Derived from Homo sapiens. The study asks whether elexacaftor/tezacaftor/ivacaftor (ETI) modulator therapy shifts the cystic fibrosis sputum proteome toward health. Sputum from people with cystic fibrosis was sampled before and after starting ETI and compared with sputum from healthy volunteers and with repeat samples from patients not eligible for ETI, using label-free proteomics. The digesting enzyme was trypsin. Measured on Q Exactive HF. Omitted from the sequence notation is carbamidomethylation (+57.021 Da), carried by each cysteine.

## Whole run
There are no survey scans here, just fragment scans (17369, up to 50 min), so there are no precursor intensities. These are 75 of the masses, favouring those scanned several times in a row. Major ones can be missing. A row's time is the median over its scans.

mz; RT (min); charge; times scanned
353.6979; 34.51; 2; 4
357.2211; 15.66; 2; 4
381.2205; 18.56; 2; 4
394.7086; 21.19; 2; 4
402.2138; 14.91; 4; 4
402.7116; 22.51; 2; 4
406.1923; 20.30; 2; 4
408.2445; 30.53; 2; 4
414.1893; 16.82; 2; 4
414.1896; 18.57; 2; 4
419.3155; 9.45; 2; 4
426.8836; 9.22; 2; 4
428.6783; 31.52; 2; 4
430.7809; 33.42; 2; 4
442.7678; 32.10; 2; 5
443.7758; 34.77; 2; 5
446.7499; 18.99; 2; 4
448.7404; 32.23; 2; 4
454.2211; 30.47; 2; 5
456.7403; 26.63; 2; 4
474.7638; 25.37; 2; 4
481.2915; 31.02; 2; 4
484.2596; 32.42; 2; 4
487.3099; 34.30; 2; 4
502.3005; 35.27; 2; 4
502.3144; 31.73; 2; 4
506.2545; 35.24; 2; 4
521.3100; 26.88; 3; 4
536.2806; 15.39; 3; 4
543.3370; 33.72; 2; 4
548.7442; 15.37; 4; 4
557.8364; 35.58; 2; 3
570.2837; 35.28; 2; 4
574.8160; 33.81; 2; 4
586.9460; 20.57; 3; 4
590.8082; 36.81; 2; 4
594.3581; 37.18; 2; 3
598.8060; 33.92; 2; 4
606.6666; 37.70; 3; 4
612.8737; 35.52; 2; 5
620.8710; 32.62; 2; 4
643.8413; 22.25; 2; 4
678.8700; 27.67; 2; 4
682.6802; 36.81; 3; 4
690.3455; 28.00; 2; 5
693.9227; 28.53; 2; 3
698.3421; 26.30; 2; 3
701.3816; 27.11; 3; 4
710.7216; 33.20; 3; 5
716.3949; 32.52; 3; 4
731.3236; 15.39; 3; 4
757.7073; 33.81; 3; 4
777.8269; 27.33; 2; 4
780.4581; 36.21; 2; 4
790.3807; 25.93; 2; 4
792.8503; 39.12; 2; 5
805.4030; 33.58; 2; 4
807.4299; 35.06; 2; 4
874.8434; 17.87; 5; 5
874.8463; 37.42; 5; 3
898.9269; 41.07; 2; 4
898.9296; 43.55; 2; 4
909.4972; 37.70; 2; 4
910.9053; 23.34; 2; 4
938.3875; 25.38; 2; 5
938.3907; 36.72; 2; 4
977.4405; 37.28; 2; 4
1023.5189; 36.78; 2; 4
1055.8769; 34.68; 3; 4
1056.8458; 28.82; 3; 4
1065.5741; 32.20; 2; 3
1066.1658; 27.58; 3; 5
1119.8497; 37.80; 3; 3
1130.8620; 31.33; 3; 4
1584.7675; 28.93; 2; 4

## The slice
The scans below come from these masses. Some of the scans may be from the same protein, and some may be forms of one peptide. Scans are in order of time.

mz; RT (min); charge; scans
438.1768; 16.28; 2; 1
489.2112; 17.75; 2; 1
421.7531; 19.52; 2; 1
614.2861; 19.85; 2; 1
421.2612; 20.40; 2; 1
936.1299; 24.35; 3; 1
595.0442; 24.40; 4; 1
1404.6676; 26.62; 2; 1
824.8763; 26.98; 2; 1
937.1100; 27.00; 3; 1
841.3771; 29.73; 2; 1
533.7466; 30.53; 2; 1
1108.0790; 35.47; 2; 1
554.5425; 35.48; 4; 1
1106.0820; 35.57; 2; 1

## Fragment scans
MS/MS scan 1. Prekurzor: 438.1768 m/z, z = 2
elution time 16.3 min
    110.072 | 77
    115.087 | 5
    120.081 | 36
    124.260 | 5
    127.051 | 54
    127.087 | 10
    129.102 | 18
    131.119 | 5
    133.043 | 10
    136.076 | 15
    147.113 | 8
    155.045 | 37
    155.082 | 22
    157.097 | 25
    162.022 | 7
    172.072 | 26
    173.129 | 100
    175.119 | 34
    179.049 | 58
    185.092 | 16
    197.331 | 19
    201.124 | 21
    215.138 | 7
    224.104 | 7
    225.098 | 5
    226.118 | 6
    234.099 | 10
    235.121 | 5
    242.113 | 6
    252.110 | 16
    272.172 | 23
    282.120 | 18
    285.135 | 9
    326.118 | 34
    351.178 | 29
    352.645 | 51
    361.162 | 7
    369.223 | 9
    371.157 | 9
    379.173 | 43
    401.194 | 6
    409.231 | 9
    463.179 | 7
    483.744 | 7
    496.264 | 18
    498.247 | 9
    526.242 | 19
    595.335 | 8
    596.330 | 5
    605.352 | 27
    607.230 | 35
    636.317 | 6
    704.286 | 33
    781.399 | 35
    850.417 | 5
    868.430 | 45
Call: GNPGSHFC
Assignment confidence: 98%
From: Myeloblastin (PRTN3, P24158)
Fragment annotation:
110.072 → Imm-H
120.081 → Imm-F
133.043 → Imm-C(cam)
155.045 → b2-NH3+
172.072 → b2+
179.049 → y1+
224.104 → internal PGS-H2O
242.113 → internal PGS
282.120 → internal GSH
326.118 → y2+
352.645 → y6++
379.173 → internal PGSH
463.179 → y3+
526.242 → internal PGSHF
607.230 → y5+
704.286 → y6+

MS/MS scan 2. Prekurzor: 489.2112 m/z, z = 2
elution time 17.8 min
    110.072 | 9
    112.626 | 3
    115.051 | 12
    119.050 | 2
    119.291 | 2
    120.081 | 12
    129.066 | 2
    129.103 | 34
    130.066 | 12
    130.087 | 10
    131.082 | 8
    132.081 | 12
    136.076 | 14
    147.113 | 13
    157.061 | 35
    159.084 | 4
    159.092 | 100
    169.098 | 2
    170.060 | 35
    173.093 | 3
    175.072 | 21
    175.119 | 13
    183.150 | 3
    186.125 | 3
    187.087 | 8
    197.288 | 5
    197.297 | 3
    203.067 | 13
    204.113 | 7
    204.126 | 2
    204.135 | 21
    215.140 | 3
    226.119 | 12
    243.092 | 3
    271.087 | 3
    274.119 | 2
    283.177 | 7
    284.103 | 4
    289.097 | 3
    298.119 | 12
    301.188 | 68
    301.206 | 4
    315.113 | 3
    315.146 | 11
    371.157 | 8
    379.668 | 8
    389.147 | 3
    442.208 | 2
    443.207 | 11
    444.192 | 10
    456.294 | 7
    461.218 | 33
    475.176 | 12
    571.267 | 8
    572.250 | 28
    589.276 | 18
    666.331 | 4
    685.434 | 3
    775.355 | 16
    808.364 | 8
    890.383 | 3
Call: SDWQCPGK
Assignment confidence: 99%
From: Antileukoproteinase (SLPI, P03973)
Fragment annotation:
129.103 → y1-H2O+
130.087 → y1-NH3+
147.113 → y1+
159.092 → Imm-W
175.072 → a2+
186.125 → y2-H2O+
203.067 → b2+
204.135 → y2+
283.177 → y3-H2O+
289.097 → internal QC
301.188 → y3+
315.113 → internal CPG
315.146 → internal WQ
379.668 → y6-NH3++
389.147 → b3+
443.207 → y4-H2O+
444.192 → y4-NH3+
461.218 → y4+
475.176 → internal WQC
572.250 → y5-NH3+
589.276 → y5+
775.355 → y6+
890.383 → y7+

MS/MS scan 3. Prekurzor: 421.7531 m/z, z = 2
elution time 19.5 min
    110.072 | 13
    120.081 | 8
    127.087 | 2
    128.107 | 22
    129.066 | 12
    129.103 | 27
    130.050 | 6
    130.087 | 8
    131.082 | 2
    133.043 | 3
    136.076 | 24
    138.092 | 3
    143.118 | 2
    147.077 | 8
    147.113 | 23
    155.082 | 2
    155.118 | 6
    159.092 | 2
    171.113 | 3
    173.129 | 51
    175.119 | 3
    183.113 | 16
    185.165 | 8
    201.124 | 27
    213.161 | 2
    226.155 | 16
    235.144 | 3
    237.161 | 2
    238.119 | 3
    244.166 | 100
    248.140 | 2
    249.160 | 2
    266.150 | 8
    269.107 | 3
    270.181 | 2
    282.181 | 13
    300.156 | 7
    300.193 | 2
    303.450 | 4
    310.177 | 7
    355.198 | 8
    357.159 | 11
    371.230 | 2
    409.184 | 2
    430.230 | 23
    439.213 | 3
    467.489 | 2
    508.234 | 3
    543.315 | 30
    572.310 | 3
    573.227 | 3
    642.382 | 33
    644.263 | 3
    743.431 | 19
Call: VTVLGQ[Deamidated]PK
Assignment confidence: 98%
From: Immunoglobulin lambda-1 light chain (P0DOX8) (or a close relative)
Fragment annotation:
129.103 → y1-H2O+
130.087 → y1-NH3+
143.118 → internal LG-CO
147.113 → y1+
171.113 → internal LG
173.129 → a2+
183.113 → b2-H2O+
185.165 → internal VL-CO
201.124 → b2+
213.161 → internal VL
226.155 → y2-H2O+
244.166 → y2+
270.181 → internal VLG
282.181 → b3-H2O+
300.156 → internal LGQ[Deamidated]
300.193 → b3+
355.198 → y3-H2O+
371.230 → internal TVLG
430.230 → y4+
543.315 → y5+
642.382 → y6+
743.431 → y7+

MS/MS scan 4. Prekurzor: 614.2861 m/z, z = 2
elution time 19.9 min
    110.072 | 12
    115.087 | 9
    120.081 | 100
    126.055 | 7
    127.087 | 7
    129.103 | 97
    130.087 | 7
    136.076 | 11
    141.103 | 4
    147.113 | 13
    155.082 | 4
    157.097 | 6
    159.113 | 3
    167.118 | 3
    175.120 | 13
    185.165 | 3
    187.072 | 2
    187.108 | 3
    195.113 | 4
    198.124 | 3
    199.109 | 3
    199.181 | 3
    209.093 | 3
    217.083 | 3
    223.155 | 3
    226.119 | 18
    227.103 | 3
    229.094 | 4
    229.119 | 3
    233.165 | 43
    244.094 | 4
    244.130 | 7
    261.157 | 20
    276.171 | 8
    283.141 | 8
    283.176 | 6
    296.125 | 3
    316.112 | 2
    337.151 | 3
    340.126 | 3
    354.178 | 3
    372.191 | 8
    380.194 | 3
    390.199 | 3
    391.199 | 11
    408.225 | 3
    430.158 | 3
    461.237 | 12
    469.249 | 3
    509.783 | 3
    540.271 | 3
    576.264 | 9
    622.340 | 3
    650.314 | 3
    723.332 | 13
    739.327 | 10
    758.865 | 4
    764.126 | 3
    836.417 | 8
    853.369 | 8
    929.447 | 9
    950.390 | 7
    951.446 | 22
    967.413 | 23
Call: FLNNYDAENK
Assignment confidence: 99%
From: Myeloblastin (PRTN3, P24158)
Fragment annotation:
120.081 → Imm-F
129.103 → y1-H2O+
130.087 → y1-NH3+
136.076 → Imm-Y
147.113 → y1+
187.072 → internal DA
229.094 → internal NN
233.165 → a2+
244.094 → internal EN
244.130 → y2-NH3+
261.157 → b2+
316.112 → internal DAE
372.191 → y3-H2O+
390.199 → y3+
430.158 → internal DAEN
461.237 → y4+
576.264 → y5+
739.327 → y6+
853.369 → y7+
950.390 → b8-NH3+
967.413 → b8+

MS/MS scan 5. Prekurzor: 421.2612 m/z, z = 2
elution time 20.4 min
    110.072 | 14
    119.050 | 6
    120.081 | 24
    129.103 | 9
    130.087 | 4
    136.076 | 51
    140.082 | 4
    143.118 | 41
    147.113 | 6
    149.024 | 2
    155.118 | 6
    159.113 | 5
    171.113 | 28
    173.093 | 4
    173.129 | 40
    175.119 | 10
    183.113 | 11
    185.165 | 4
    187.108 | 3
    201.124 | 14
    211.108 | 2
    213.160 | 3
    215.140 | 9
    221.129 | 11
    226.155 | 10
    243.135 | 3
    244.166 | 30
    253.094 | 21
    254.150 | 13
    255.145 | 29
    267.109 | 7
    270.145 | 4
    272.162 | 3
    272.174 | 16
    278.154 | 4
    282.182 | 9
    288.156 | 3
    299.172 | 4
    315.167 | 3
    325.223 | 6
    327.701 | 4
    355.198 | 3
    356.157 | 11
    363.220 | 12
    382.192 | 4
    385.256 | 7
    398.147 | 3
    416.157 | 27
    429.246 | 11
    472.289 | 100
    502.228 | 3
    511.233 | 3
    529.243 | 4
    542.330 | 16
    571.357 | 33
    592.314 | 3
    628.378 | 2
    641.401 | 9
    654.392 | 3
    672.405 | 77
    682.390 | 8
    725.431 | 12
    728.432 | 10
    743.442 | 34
Relative to scan 3, the neutral mass is about 0.98 Da lighter. Recurring here: that scan's b2+, y1+ and y2+. Moved by the same mass: scan 3's y4+ to 429.246, y5+ to 542.330, y6+ to 641.401.
Call: VTVLGQPK
Assignment confidence: 98%
From: Immunoglobulin lambda-1 light chain (P0DOX8) (or a close relative)
Fragment annotation:
129.103 → y1-H2O+
130.087 → y1-NH3+
147.113 → y1+
173.129 → a2+
183.113 → b2-H2O+
201.124 → b2+
226.155 → y2-H2O+
244.166 → y2+
282.182 → b3-H2O+
299.172 → internal LGQ
355.198 → y3-NH3+
429.246 → y4+
542.330 → y5+
641.401 → y6+

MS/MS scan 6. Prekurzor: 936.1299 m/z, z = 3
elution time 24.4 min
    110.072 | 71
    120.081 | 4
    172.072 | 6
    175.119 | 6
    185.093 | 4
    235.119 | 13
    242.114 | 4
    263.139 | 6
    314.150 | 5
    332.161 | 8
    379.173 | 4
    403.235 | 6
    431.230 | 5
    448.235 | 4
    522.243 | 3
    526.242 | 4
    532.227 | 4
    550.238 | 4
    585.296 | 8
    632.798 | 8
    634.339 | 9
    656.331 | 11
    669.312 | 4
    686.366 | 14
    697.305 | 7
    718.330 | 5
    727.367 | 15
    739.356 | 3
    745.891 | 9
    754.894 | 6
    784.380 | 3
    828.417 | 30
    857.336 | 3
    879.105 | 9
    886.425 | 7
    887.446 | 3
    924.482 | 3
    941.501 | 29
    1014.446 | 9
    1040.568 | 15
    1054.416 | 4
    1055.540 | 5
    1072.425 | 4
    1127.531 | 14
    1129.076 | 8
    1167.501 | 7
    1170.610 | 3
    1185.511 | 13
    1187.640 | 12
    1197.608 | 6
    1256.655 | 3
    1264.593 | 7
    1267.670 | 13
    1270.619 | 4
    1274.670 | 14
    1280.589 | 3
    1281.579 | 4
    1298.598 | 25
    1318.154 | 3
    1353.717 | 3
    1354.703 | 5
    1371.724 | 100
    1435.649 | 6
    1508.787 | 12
Call: GNPGSHFCGGTLIHPSFVLTAAHCLR
Assignment confidence: 99%
From: Myeloblastin (PRTN3, P24158)
Fragment annotation:
110.072 → Imm-H
120.081 → Imm-F
172.072 → b2+
175.119 → y1+
185.093 → internal PS
235.119 → internal HP
242.114 → internal PGS
314.150 → internal PSF-H2O
332.161 → internal PSF
379.173 → internal PGSH
431.230 → internal PSFV
448.235 → y3+
522.243 → a6+
526.242 → internal PGSHF
532.227 → b6-H2O+
550.238 → b6+
585.296 → y4+
656.331 → y5+
669.312 → a7+
686.366 → y12++
697.305 → b7+
718.330 → b14++
727.367 → y6+
745.891 → y13-H2O++
754.894 → y13++
828.417 → y7+
857.336 → b8+
879.105 → y24+++
924.482 → y8-NH3+
941.501 → y8+
1040.568 → y9+
1054.416 → b11-H2O+
1055.540 → y19++
1072.425 → b11+
1129.076 → y20++
1167.501 → b12-H2O+
1170.610 → y10-NH3+
1185.511 → b12+
1187.640 → y10+
1197.608 → y21++
1256.655 → y11-H2O+
1274.670 → y11+
1280.589 → b13-H2O+
1281.579 → b13-NH3+
1298.598 → b13+
1318.154 → y24++
1353.717 → y12-H2O+
1354.703 → y12-NH3+
1371.724 → y12+
1435.649 → b14+
1508.787 → y13+

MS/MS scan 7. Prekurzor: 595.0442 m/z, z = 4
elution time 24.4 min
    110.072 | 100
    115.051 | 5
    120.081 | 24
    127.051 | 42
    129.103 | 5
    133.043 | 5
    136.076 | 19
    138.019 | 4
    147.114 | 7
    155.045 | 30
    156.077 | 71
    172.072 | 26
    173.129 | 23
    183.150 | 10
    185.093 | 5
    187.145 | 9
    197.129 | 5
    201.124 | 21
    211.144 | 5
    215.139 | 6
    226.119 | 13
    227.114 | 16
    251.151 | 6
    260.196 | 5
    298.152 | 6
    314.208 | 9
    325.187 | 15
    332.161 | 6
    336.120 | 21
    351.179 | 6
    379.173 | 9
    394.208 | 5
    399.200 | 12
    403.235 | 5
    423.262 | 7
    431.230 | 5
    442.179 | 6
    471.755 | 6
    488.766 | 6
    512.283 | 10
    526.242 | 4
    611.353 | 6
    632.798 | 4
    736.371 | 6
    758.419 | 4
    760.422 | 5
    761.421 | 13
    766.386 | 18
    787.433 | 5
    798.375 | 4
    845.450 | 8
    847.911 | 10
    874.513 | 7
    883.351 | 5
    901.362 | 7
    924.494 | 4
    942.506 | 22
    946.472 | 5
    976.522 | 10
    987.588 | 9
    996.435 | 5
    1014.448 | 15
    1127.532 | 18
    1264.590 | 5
Against scan 6, the neutral mass is about 429.22 Da lighter. The peaks in common include that scan's b2+. Moved by the same mass: scan 6's y4+ to 156.077 (y1+ here), y5+ to 227.114 (y2+ here), y6+ to 298.152 (y3+ here), y7+ to 399.200 (y4+ here), y8+ to 512.283 (y5+ here).
Call: GNPGSHFCGGTLIHPSFVLTAAH
Assignment confidence: 90%
From: Myeloblastin (PRTN3, P24158)
Fragment annotation:
110.072 → Imm-H
115.051 → internal GG
120.081 → Imm-F
133.043 → Imm-C(cam)
155.045 → b2-NH3+
156.077 → y1+
172.072 → b2+
185.093 → internal PS
187.145 → internal TL-CO
197.129 → internal TL-H2O
215.139 → internal TL
227.114 → y2+
251.151 → internal IH
298.152 → y3+
314.208 → internal VLT
332.161 → internal PSF
379.173 → internal PGSH
399.200 → y4+
431.230 → internal PSFV
471.755 → y9++
512.283 → y5+
526.242 → internal PGSHF
611.353 → y6+
758.419 → y7+
845.450 → y8+
924.494 → y9-H2O+
942.506 → y9+

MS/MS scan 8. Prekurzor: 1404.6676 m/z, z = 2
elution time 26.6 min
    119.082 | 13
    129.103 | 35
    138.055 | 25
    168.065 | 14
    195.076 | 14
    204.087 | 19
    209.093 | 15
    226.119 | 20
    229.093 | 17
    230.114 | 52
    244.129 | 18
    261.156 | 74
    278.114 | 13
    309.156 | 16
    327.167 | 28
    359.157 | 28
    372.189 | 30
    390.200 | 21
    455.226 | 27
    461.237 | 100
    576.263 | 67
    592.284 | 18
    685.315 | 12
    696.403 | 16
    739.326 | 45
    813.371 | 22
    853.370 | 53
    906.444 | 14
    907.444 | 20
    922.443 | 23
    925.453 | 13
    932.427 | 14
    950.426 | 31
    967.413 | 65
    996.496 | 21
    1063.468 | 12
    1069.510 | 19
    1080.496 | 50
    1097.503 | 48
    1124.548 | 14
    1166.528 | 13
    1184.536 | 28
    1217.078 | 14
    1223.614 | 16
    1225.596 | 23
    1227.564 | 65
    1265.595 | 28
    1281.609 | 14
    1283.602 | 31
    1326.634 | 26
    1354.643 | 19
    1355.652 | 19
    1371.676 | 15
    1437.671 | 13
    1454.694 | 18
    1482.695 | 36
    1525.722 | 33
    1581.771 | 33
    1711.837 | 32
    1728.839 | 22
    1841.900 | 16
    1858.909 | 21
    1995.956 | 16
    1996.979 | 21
Against scan 4, this peptide measures about 1580.76 Da heavier. The peaks in common include that scan's y3+, y4+, y5+, y6+ and y7+.
Call: TQEPTQQHFSVAQVFLNNYDAENK
Assignment confidence: 99%
From: Myeloblastin (PRTN3, P24158)
Fragment annotation:
129.103 → y1-H2O+
229.093 → internal NN
230.114 → b2+
244.129 → y2-NH3+
261.156 → y2+
278.114 → internal NY
309.156 → internal PTQ-H2O
327.167 → internal PTQ
359.157 → b3+
372.189 → y3-H2O+
390.200 → y3+
455.226 → internal PTQQ
461.237 → y4+
576.263 → y5+
592.284 → internal PTQQH
685.315 → b6+
739.326 → y6+
813.371 → b7+
853.370 → y7+
922.443 → a8+
932.427 → b8-H2O+
950.426 → b8+
967.413 → y8+
1063.468 → y9-NH3+
1069.510 → a9+
1080.496 → y9+
1097.503 → b9+
1166.528 → b10-H2O+
1184.536 → b10+
1217.078 → y21-NH3++
1225.596 → y21++
1227.564 → y10+
1265.595 → b11-H2O+
1281.609 → y22-NH3++
1283.602 → b11+
1326.634 → y11+
1354.643 → b12+
1355.652 → b12+ isotope
1437.671 → y12-NH3+
1454.694 → y12+
1482.695 → b13+
1525.722 → y13+
1581.771 → b14+
1711.837 → y15+
1728.839 → b15+
1858.909 → y16+
1995.956 → y17+

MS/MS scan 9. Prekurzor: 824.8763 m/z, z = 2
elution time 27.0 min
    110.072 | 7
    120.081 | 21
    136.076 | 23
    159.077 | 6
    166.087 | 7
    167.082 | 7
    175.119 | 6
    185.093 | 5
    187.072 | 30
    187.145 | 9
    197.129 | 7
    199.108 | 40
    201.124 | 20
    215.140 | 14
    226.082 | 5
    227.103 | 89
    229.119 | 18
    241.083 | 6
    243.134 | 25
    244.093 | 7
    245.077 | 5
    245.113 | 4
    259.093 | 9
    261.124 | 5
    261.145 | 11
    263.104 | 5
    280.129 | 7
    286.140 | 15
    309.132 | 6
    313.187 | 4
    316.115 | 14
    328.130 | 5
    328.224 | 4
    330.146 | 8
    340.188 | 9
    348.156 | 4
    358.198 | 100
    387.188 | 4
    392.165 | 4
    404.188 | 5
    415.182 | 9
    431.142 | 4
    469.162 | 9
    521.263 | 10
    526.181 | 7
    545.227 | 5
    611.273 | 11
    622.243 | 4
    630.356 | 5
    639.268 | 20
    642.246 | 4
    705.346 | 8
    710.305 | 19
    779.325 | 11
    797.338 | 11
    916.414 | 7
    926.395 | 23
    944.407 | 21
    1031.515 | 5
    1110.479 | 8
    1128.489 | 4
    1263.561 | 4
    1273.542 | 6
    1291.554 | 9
Call: GNHCGIASFPSYPEI
Assignment confidence: 99%
From: Cathepsin S (CTSS, P25774)
Fragment annotation:
110.072 → Imm-H
120.081 → Imm-F
136.076 → Imm-Y
159.077 → internal AS
167.082 → internal PS-H2O
185.093 → internal PS
199.108 → internal PE-CO
227.103 → internal PE
243.134 → y2-H2O+
261.124 → internal YP
261.145 → y2+
309.132 → b3+
330.146 → internal PSY-H2O
340.188 → y3-H2O+
348.156 → internal PSY
358.198 → y3+
469.162 → b4+
521.263 → y4+
526.181 → b5+
611.273 → a6+
622.243 → b6-NH3+
639.268 → b6+
705.346 → y6+
710.305 → b7+
779.325 → b8-H2O+
797.338 → b8+
916.414 → a9+
926.395 → b9-H2O+
944.407 → b9+
1110.479 → b11-H2O+
1128.489 → b11+
1263.561 → a12+
1273.542 → b12-H2O+
1291.554 → b12+

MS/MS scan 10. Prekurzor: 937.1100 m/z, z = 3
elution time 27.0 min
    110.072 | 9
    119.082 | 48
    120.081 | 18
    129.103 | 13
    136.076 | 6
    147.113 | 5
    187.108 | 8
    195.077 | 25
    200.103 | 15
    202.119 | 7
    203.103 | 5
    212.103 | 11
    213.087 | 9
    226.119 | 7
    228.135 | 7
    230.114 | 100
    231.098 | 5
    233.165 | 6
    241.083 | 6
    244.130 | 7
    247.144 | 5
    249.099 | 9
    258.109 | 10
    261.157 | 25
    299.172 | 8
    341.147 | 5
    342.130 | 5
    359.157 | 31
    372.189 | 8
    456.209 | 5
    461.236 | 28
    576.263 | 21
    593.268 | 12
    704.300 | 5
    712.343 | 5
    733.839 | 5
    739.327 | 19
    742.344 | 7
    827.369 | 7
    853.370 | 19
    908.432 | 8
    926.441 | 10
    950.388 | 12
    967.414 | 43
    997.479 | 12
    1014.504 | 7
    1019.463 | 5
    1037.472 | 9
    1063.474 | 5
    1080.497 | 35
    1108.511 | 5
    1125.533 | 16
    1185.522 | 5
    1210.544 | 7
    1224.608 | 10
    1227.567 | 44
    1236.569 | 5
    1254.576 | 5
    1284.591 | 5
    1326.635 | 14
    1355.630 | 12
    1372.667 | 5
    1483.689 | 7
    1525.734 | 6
Relative to scan 8, this peptide measures about 0.99 Da heavier. Recurring here: scan 8's y5+, y6+, y7+, y8+, y9+, y10+, y11+ and y13+. Shifted by that mass: that scan's b10+ to 1185.522, b11+ to 1284.591, b12+ to 1355.630, b13+ to 1483.689.
Call: TQEPTQQ[Deamidated]HFSVAQVFLNNYDAENK
Assignment confidence: 50%
Next best: TQEPTQ[Deamidated]QHFSVAQVFLNNYDAENK, 40%
From: Myeloblastin (PRTN3, P24158)
Fragment annotation, taking the likeliest candidate:
110.072 → Imm-H
120.081 → Imm-F
129.103 → y1-H2O+
136.076 → Imm-Y
147.113 → y1+
187.108 → internal SV
200.103 → internal AQ
202.119 → a2+
212.103 → b2-H2O+
213.087 → b2-NH3+
228.135 → internal QV
230.114 → b2+
244.130 → y2-NH3+
247.144 → internal VF
258.109 → internal QE
261.157 → y2+
299.172 → internal VAQ
341.147 → b3-H2O+
342.130 → b3-NH3+
359.157 → b3+
372.189 → y3-H2O+
456.209 → b4+
461.236 → y4+
576.263 → y5+
593.268 → b10++
733.839 → b13-NH3++
739.327 → y6+
742.344 → b13++
853.370 → y7+
950.388 → y8-NH3+
967.414 → y8+
1063.474 → y9-NH3+
1080.497 → y9+
1185.522 → b10+
1227.567 → y10+
1284.591 → b11+
1326.635 → y11+
1355.630 → b12+
1483.689 → b13+
1525.734 → y13+

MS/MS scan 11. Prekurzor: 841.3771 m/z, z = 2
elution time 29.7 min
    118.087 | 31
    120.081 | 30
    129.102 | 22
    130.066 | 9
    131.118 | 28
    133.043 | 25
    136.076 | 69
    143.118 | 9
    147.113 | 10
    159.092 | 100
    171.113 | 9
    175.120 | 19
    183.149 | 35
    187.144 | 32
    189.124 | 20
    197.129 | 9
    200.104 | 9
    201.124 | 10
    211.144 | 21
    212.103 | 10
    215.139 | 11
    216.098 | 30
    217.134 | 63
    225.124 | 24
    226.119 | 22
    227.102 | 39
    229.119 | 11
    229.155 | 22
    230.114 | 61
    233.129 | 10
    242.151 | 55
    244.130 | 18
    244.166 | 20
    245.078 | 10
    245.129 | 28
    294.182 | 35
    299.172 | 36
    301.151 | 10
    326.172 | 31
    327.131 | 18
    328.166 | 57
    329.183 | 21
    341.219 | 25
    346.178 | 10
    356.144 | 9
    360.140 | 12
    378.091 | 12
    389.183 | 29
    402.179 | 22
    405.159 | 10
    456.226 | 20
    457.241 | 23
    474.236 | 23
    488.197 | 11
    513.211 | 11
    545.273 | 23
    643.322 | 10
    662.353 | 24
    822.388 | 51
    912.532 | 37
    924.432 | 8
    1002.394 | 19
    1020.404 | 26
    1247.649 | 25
Call: LQSGAWGCCPFTQAV
Assignment confidence: 99%
From: Progranulin (GRN, P28799)
Fragment annotation:
118.087 → y1+
120.081 → Imm-F
133.043 → Imm-C(cam)
159.092 → Imm-W
171.113 → y2-H2O+
189.124 → y2+
216.098 → internal SGA
225.124 → b2-NH3+
242.151 → b2+
299.172 → y3-H2O+
301.151 → internal TQA
328.166 → internal PFT-H2O
329.183 → b3+
346.178 → internal PFT
378.091 → internal GCC
402.179 → internal SGAW
405.159 → internal CPF
457.241 → b5+
474.236 → internal PFTQ
545.273 → internal PFTQA
643.322 → b6+
662.353 → y6+
822.388 → y7+
1002.394 → b9-H2O+
1020.404 → b9+

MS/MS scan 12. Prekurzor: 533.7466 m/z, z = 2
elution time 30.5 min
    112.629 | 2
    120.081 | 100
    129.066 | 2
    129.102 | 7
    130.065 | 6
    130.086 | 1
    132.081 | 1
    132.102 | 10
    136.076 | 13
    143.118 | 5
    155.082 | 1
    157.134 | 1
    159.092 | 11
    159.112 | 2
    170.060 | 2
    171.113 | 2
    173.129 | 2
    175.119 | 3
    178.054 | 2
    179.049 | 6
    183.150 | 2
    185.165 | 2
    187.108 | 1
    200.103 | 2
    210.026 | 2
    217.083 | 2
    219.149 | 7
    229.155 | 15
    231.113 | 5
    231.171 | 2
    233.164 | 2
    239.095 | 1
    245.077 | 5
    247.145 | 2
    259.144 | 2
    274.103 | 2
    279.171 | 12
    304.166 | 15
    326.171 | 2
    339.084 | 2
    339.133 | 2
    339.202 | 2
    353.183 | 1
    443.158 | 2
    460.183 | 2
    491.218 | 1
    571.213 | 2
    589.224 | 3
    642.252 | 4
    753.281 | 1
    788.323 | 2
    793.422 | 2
Call: WGTDEAQFI
Assignment confidence: 98%
From: Annexin A6 (ANXA6, P08133)
Fragment annotation:
120.081 → Imm-F
132.102 → y1+
159.092 → Imm-W
200.103 → internal AQ
217.083 → internal TD
245.077 → internal DE
274.103 → internal GTD
279.171 → y2+
460.183 → b4+
571.213 → b5-H2O+
589.224 → b5+
642.252 → b6-H2O+
788.323 → b7+

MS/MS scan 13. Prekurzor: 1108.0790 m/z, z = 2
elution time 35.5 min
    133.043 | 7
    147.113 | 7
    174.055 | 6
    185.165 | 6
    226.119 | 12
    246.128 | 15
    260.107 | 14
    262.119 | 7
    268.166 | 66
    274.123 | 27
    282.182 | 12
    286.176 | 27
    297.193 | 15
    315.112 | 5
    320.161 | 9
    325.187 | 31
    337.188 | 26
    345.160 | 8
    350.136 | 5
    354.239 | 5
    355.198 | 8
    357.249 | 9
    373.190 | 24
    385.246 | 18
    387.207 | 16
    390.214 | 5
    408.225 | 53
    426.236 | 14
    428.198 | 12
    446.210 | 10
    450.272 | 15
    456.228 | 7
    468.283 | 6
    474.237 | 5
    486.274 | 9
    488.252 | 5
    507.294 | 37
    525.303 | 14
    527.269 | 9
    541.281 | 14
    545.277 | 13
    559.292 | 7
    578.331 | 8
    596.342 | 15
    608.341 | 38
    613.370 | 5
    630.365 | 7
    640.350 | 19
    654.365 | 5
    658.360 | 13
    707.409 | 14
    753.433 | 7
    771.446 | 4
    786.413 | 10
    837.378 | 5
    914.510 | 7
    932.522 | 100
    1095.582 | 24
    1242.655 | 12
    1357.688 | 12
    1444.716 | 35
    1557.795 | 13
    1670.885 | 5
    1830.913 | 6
Call: ATLVCLISDFYPGAVTVAW[Trp->Kynurenin]K
Assignment confidence: 90%
From: Immunoglobulin lambda-1 light chain (P0DOX8) (or a close relative)
Fragment annotation:
133.043 → Imm-C(cam)
147.113 → y1+
226.119 → internal PGA
246.128 → internal CL-CO
260.107 → internal VC
262.119 → internal AW[Trp->Kynurenin]
268.166 → b3-H2O+
274.123 → internal CL
286.176 → b3+
320.161 → y2-NH3+
325.187 → internal PGAV
337.188 → y2+
350.136 → internal SDF
357.249 → a4+
373.190 → internal LVC
385.246 → b4+
387.207 → internal CLI
390.214 → y3-H2O+
408.225 → y3+
426.236 → internal PGAVT
474.237 → internal TLVC
486.274 → internal LVCL
507.294 → y4+
525.303 → internal PGAVTV
527.269 → b5-H2O+
545.277 → b5+
608.341 → y5+
630.365 → a6+
640.350 → b6-H2O+
658.360 → b6+
707.409 → y6+
753.433 → b7-H2O+
771.446 → b7+
914.510 → y9-H2O+
932.522 → y9+
1095.582 → y10+
1242.655 → y11+
1357.688 → y12+
1444.716 → y13+
1557.795 → y14+
1670.885 → y15+
1830.913 → y16+

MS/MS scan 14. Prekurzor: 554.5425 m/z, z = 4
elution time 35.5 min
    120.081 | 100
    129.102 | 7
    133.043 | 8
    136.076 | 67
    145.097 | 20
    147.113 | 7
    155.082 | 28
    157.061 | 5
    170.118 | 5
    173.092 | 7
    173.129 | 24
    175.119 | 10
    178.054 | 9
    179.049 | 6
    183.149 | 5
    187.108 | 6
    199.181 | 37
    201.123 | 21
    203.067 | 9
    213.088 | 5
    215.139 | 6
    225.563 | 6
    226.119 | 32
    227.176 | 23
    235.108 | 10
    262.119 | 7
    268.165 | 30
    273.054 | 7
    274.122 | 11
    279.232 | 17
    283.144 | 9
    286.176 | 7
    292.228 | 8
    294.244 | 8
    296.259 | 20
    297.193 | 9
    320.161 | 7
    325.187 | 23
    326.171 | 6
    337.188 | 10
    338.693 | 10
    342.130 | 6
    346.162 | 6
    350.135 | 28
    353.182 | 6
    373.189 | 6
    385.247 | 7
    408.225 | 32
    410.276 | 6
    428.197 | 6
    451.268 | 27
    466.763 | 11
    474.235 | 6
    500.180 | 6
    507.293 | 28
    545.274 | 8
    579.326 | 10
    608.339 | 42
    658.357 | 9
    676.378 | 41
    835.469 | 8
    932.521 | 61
The same neutral mass as scan 13, at another charge and at about the same time. Shared peaks include scan 13's b5+, b6+, y1+, y2+, y3+, y4+, y5+ and y9+.
Call: ATLVCLISDFYPGAVTVAW[Trp->Kynurenin]K
Assignment confidence: 90%
From: Immunoglobulin lambda-1 light chain (P0DOX8) (or a close relative)
Fragment annotation:
120.081 → Imm-F
129.102 → y1-H2O+
133.043 → Imm-C(cam)
136.076 → Imm-Y
145.097 → a2+
147.113 → y1+
155.082 → b2-H2O+
173.092 → b2+
173.129 → internal IS-CO
199.181 → internal LI-CO
201.123 → internal IS
203.067 → internal SD
215.139 → internal TL
226.119 → internal PGA
227.176 → internal LI
262.119 → internal AW[Trp->Kynurenin]
268.165 → b3-H2O+
274.122 → internal CL
286.176 → b3+
320.161 → y2-NH3+
325.187 → internal PGAV
337.188 → y2+
350.135 → internal SDF
373.189 → internal LVC
385.247 → b4+
408.225 → y3+
466.763 → y9++
474.235 → internal TLVC
507.293 → y4+
545.274 → b5+
608.339 → y5+
658.357 → b6+
835.469 → y8+
932.521 → y9+

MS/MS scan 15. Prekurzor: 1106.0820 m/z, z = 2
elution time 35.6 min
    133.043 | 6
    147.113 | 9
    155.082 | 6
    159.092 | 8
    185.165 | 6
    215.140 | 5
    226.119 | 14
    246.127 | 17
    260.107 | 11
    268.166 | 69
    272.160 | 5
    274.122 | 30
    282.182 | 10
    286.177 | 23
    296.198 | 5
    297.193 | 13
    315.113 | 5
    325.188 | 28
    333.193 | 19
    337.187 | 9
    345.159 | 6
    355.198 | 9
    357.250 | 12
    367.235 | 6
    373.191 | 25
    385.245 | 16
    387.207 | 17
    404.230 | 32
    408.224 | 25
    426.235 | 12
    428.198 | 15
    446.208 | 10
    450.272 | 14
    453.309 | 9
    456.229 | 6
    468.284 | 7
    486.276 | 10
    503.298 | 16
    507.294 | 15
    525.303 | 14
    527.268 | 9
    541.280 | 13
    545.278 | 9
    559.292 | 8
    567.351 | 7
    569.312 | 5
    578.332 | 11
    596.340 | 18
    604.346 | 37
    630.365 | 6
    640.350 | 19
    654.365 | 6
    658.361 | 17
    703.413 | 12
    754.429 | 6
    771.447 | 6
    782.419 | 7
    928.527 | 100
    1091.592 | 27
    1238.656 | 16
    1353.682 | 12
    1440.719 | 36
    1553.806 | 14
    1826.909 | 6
Relative to scan 14, this peptide measures about 3.99 Da lighter. The peaks in common include scan 14's b3+, b4+, b5+, b6+ and y1+. Shifted by that mass: scan 14's y2+ to 333.193, y3+ to 404.230, y4+ to 503.298, y5+ to 604.346, y9+ to 928.527.
Call: ATLVCLISDFYPGAVTVAWK
Assignment confidence: 99%
From: Immunoglobulin lambda-1 light chain (P0DOX8) (or a close relative)
Fragment annotation:
133.043 → Imm-C(cam)
147.113 → y1+
155.082 → b2-H2O+
159.092 → Imm-W
215.140 → internal TL
226.119 → internal PGA
246.127 → internal CL-CO
260.107 → internal VC
268.166 → b3-H2O+
272.160 → internal AVT
274.122 → internal CL
286.177 → b3+
325.188 → internal PGAV
333.193 → y2+
357.250 → a4+
367.235 → b4-H2O+
373.191 → internal LVC
385.245 → b4+
387.207 → y3-NH3+
404.230 → y3+
426.235 → internal PGAVT
486.276 → y4-NH3+
503.298 → y4+
525.303 → internal PGAVTV
527.268 → b5-H2O+
545.278 → b5+
604.346 → y5+
630.365 → a6+
640.350 → b6-H2O+
658.361 → b6+
703.413 → y6+
771.447 → b7+
928.527 → y9+
1091.592 → y10+
1238.656 → y11+
1353.682 → y12+
1440.719 → y13+
1553.806 → y14+
1826.909 → y16+

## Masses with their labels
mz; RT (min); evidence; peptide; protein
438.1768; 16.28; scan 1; GNPGSHFC; PRTN3
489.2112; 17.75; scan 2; SDWQCPGK; SLPI
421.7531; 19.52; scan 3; VTVLGQ[Deamidated]PK; Immunoglobulin lambda-1 light chain (P0DOX8) (or a close relative)
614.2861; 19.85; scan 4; FLNNYDAENK; PRTN3
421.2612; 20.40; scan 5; VTVLGQPK; Immunoglobulin lambda-1 light chain (P0DOX8) (or a close relative)
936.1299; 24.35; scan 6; GNPGSHFCGGTLIHPSFVLTAAHCLR; PRTN3
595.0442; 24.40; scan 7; GNPGSHFCGGTLIHPSFVLTAAH; PRTN3
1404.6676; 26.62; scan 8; TQEPTQQHFSVAQVFLNNYDAENK; PRTN3
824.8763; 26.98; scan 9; GNHCGIASFPSYPEI; CTSS
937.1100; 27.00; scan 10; TQEPTQQ[Deamidated]HFSVAQVFLNNYDAENK (site uncertain); PRTN3
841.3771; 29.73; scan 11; LQSGAWGCCPFTQAV; GRN
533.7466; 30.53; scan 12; WGTDEAQFI; ANXA6
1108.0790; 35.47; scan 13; ATLVCLISDFYPGAVTVAW[Trp->Kynurenin]K; Immunoglobulin lambda-1 light chain (P0DOX8) (or a close relative)
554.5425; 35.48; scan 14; ATLVCLISDFYPGAVTVAW[Trp->Kynurenin]K; Immunoglobulin lambda-1 light chain (P0DOX8) (or a close relative)
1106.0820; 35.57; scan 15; ATLVCLISDFYPGAVTVAWK; Immunoglobulin lambda-1 light chain (P0DOX8) (or a close relative)

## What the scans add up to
- Scans 1, 4, 6, 7, 8 and 10: 5 peptides of Myeloblastin (PRTN3, P24158). These scans cover residues 49-74 and 92-115 of its 256 residues.
- Scans 3, 5, 13, 14 and 15: 2 peptides of Immunoglobulin lambda-1 light chain (P0DOX8). These scans cover residues 107-114 and 134-153 of its 216 residues. Each could also come from a close relative.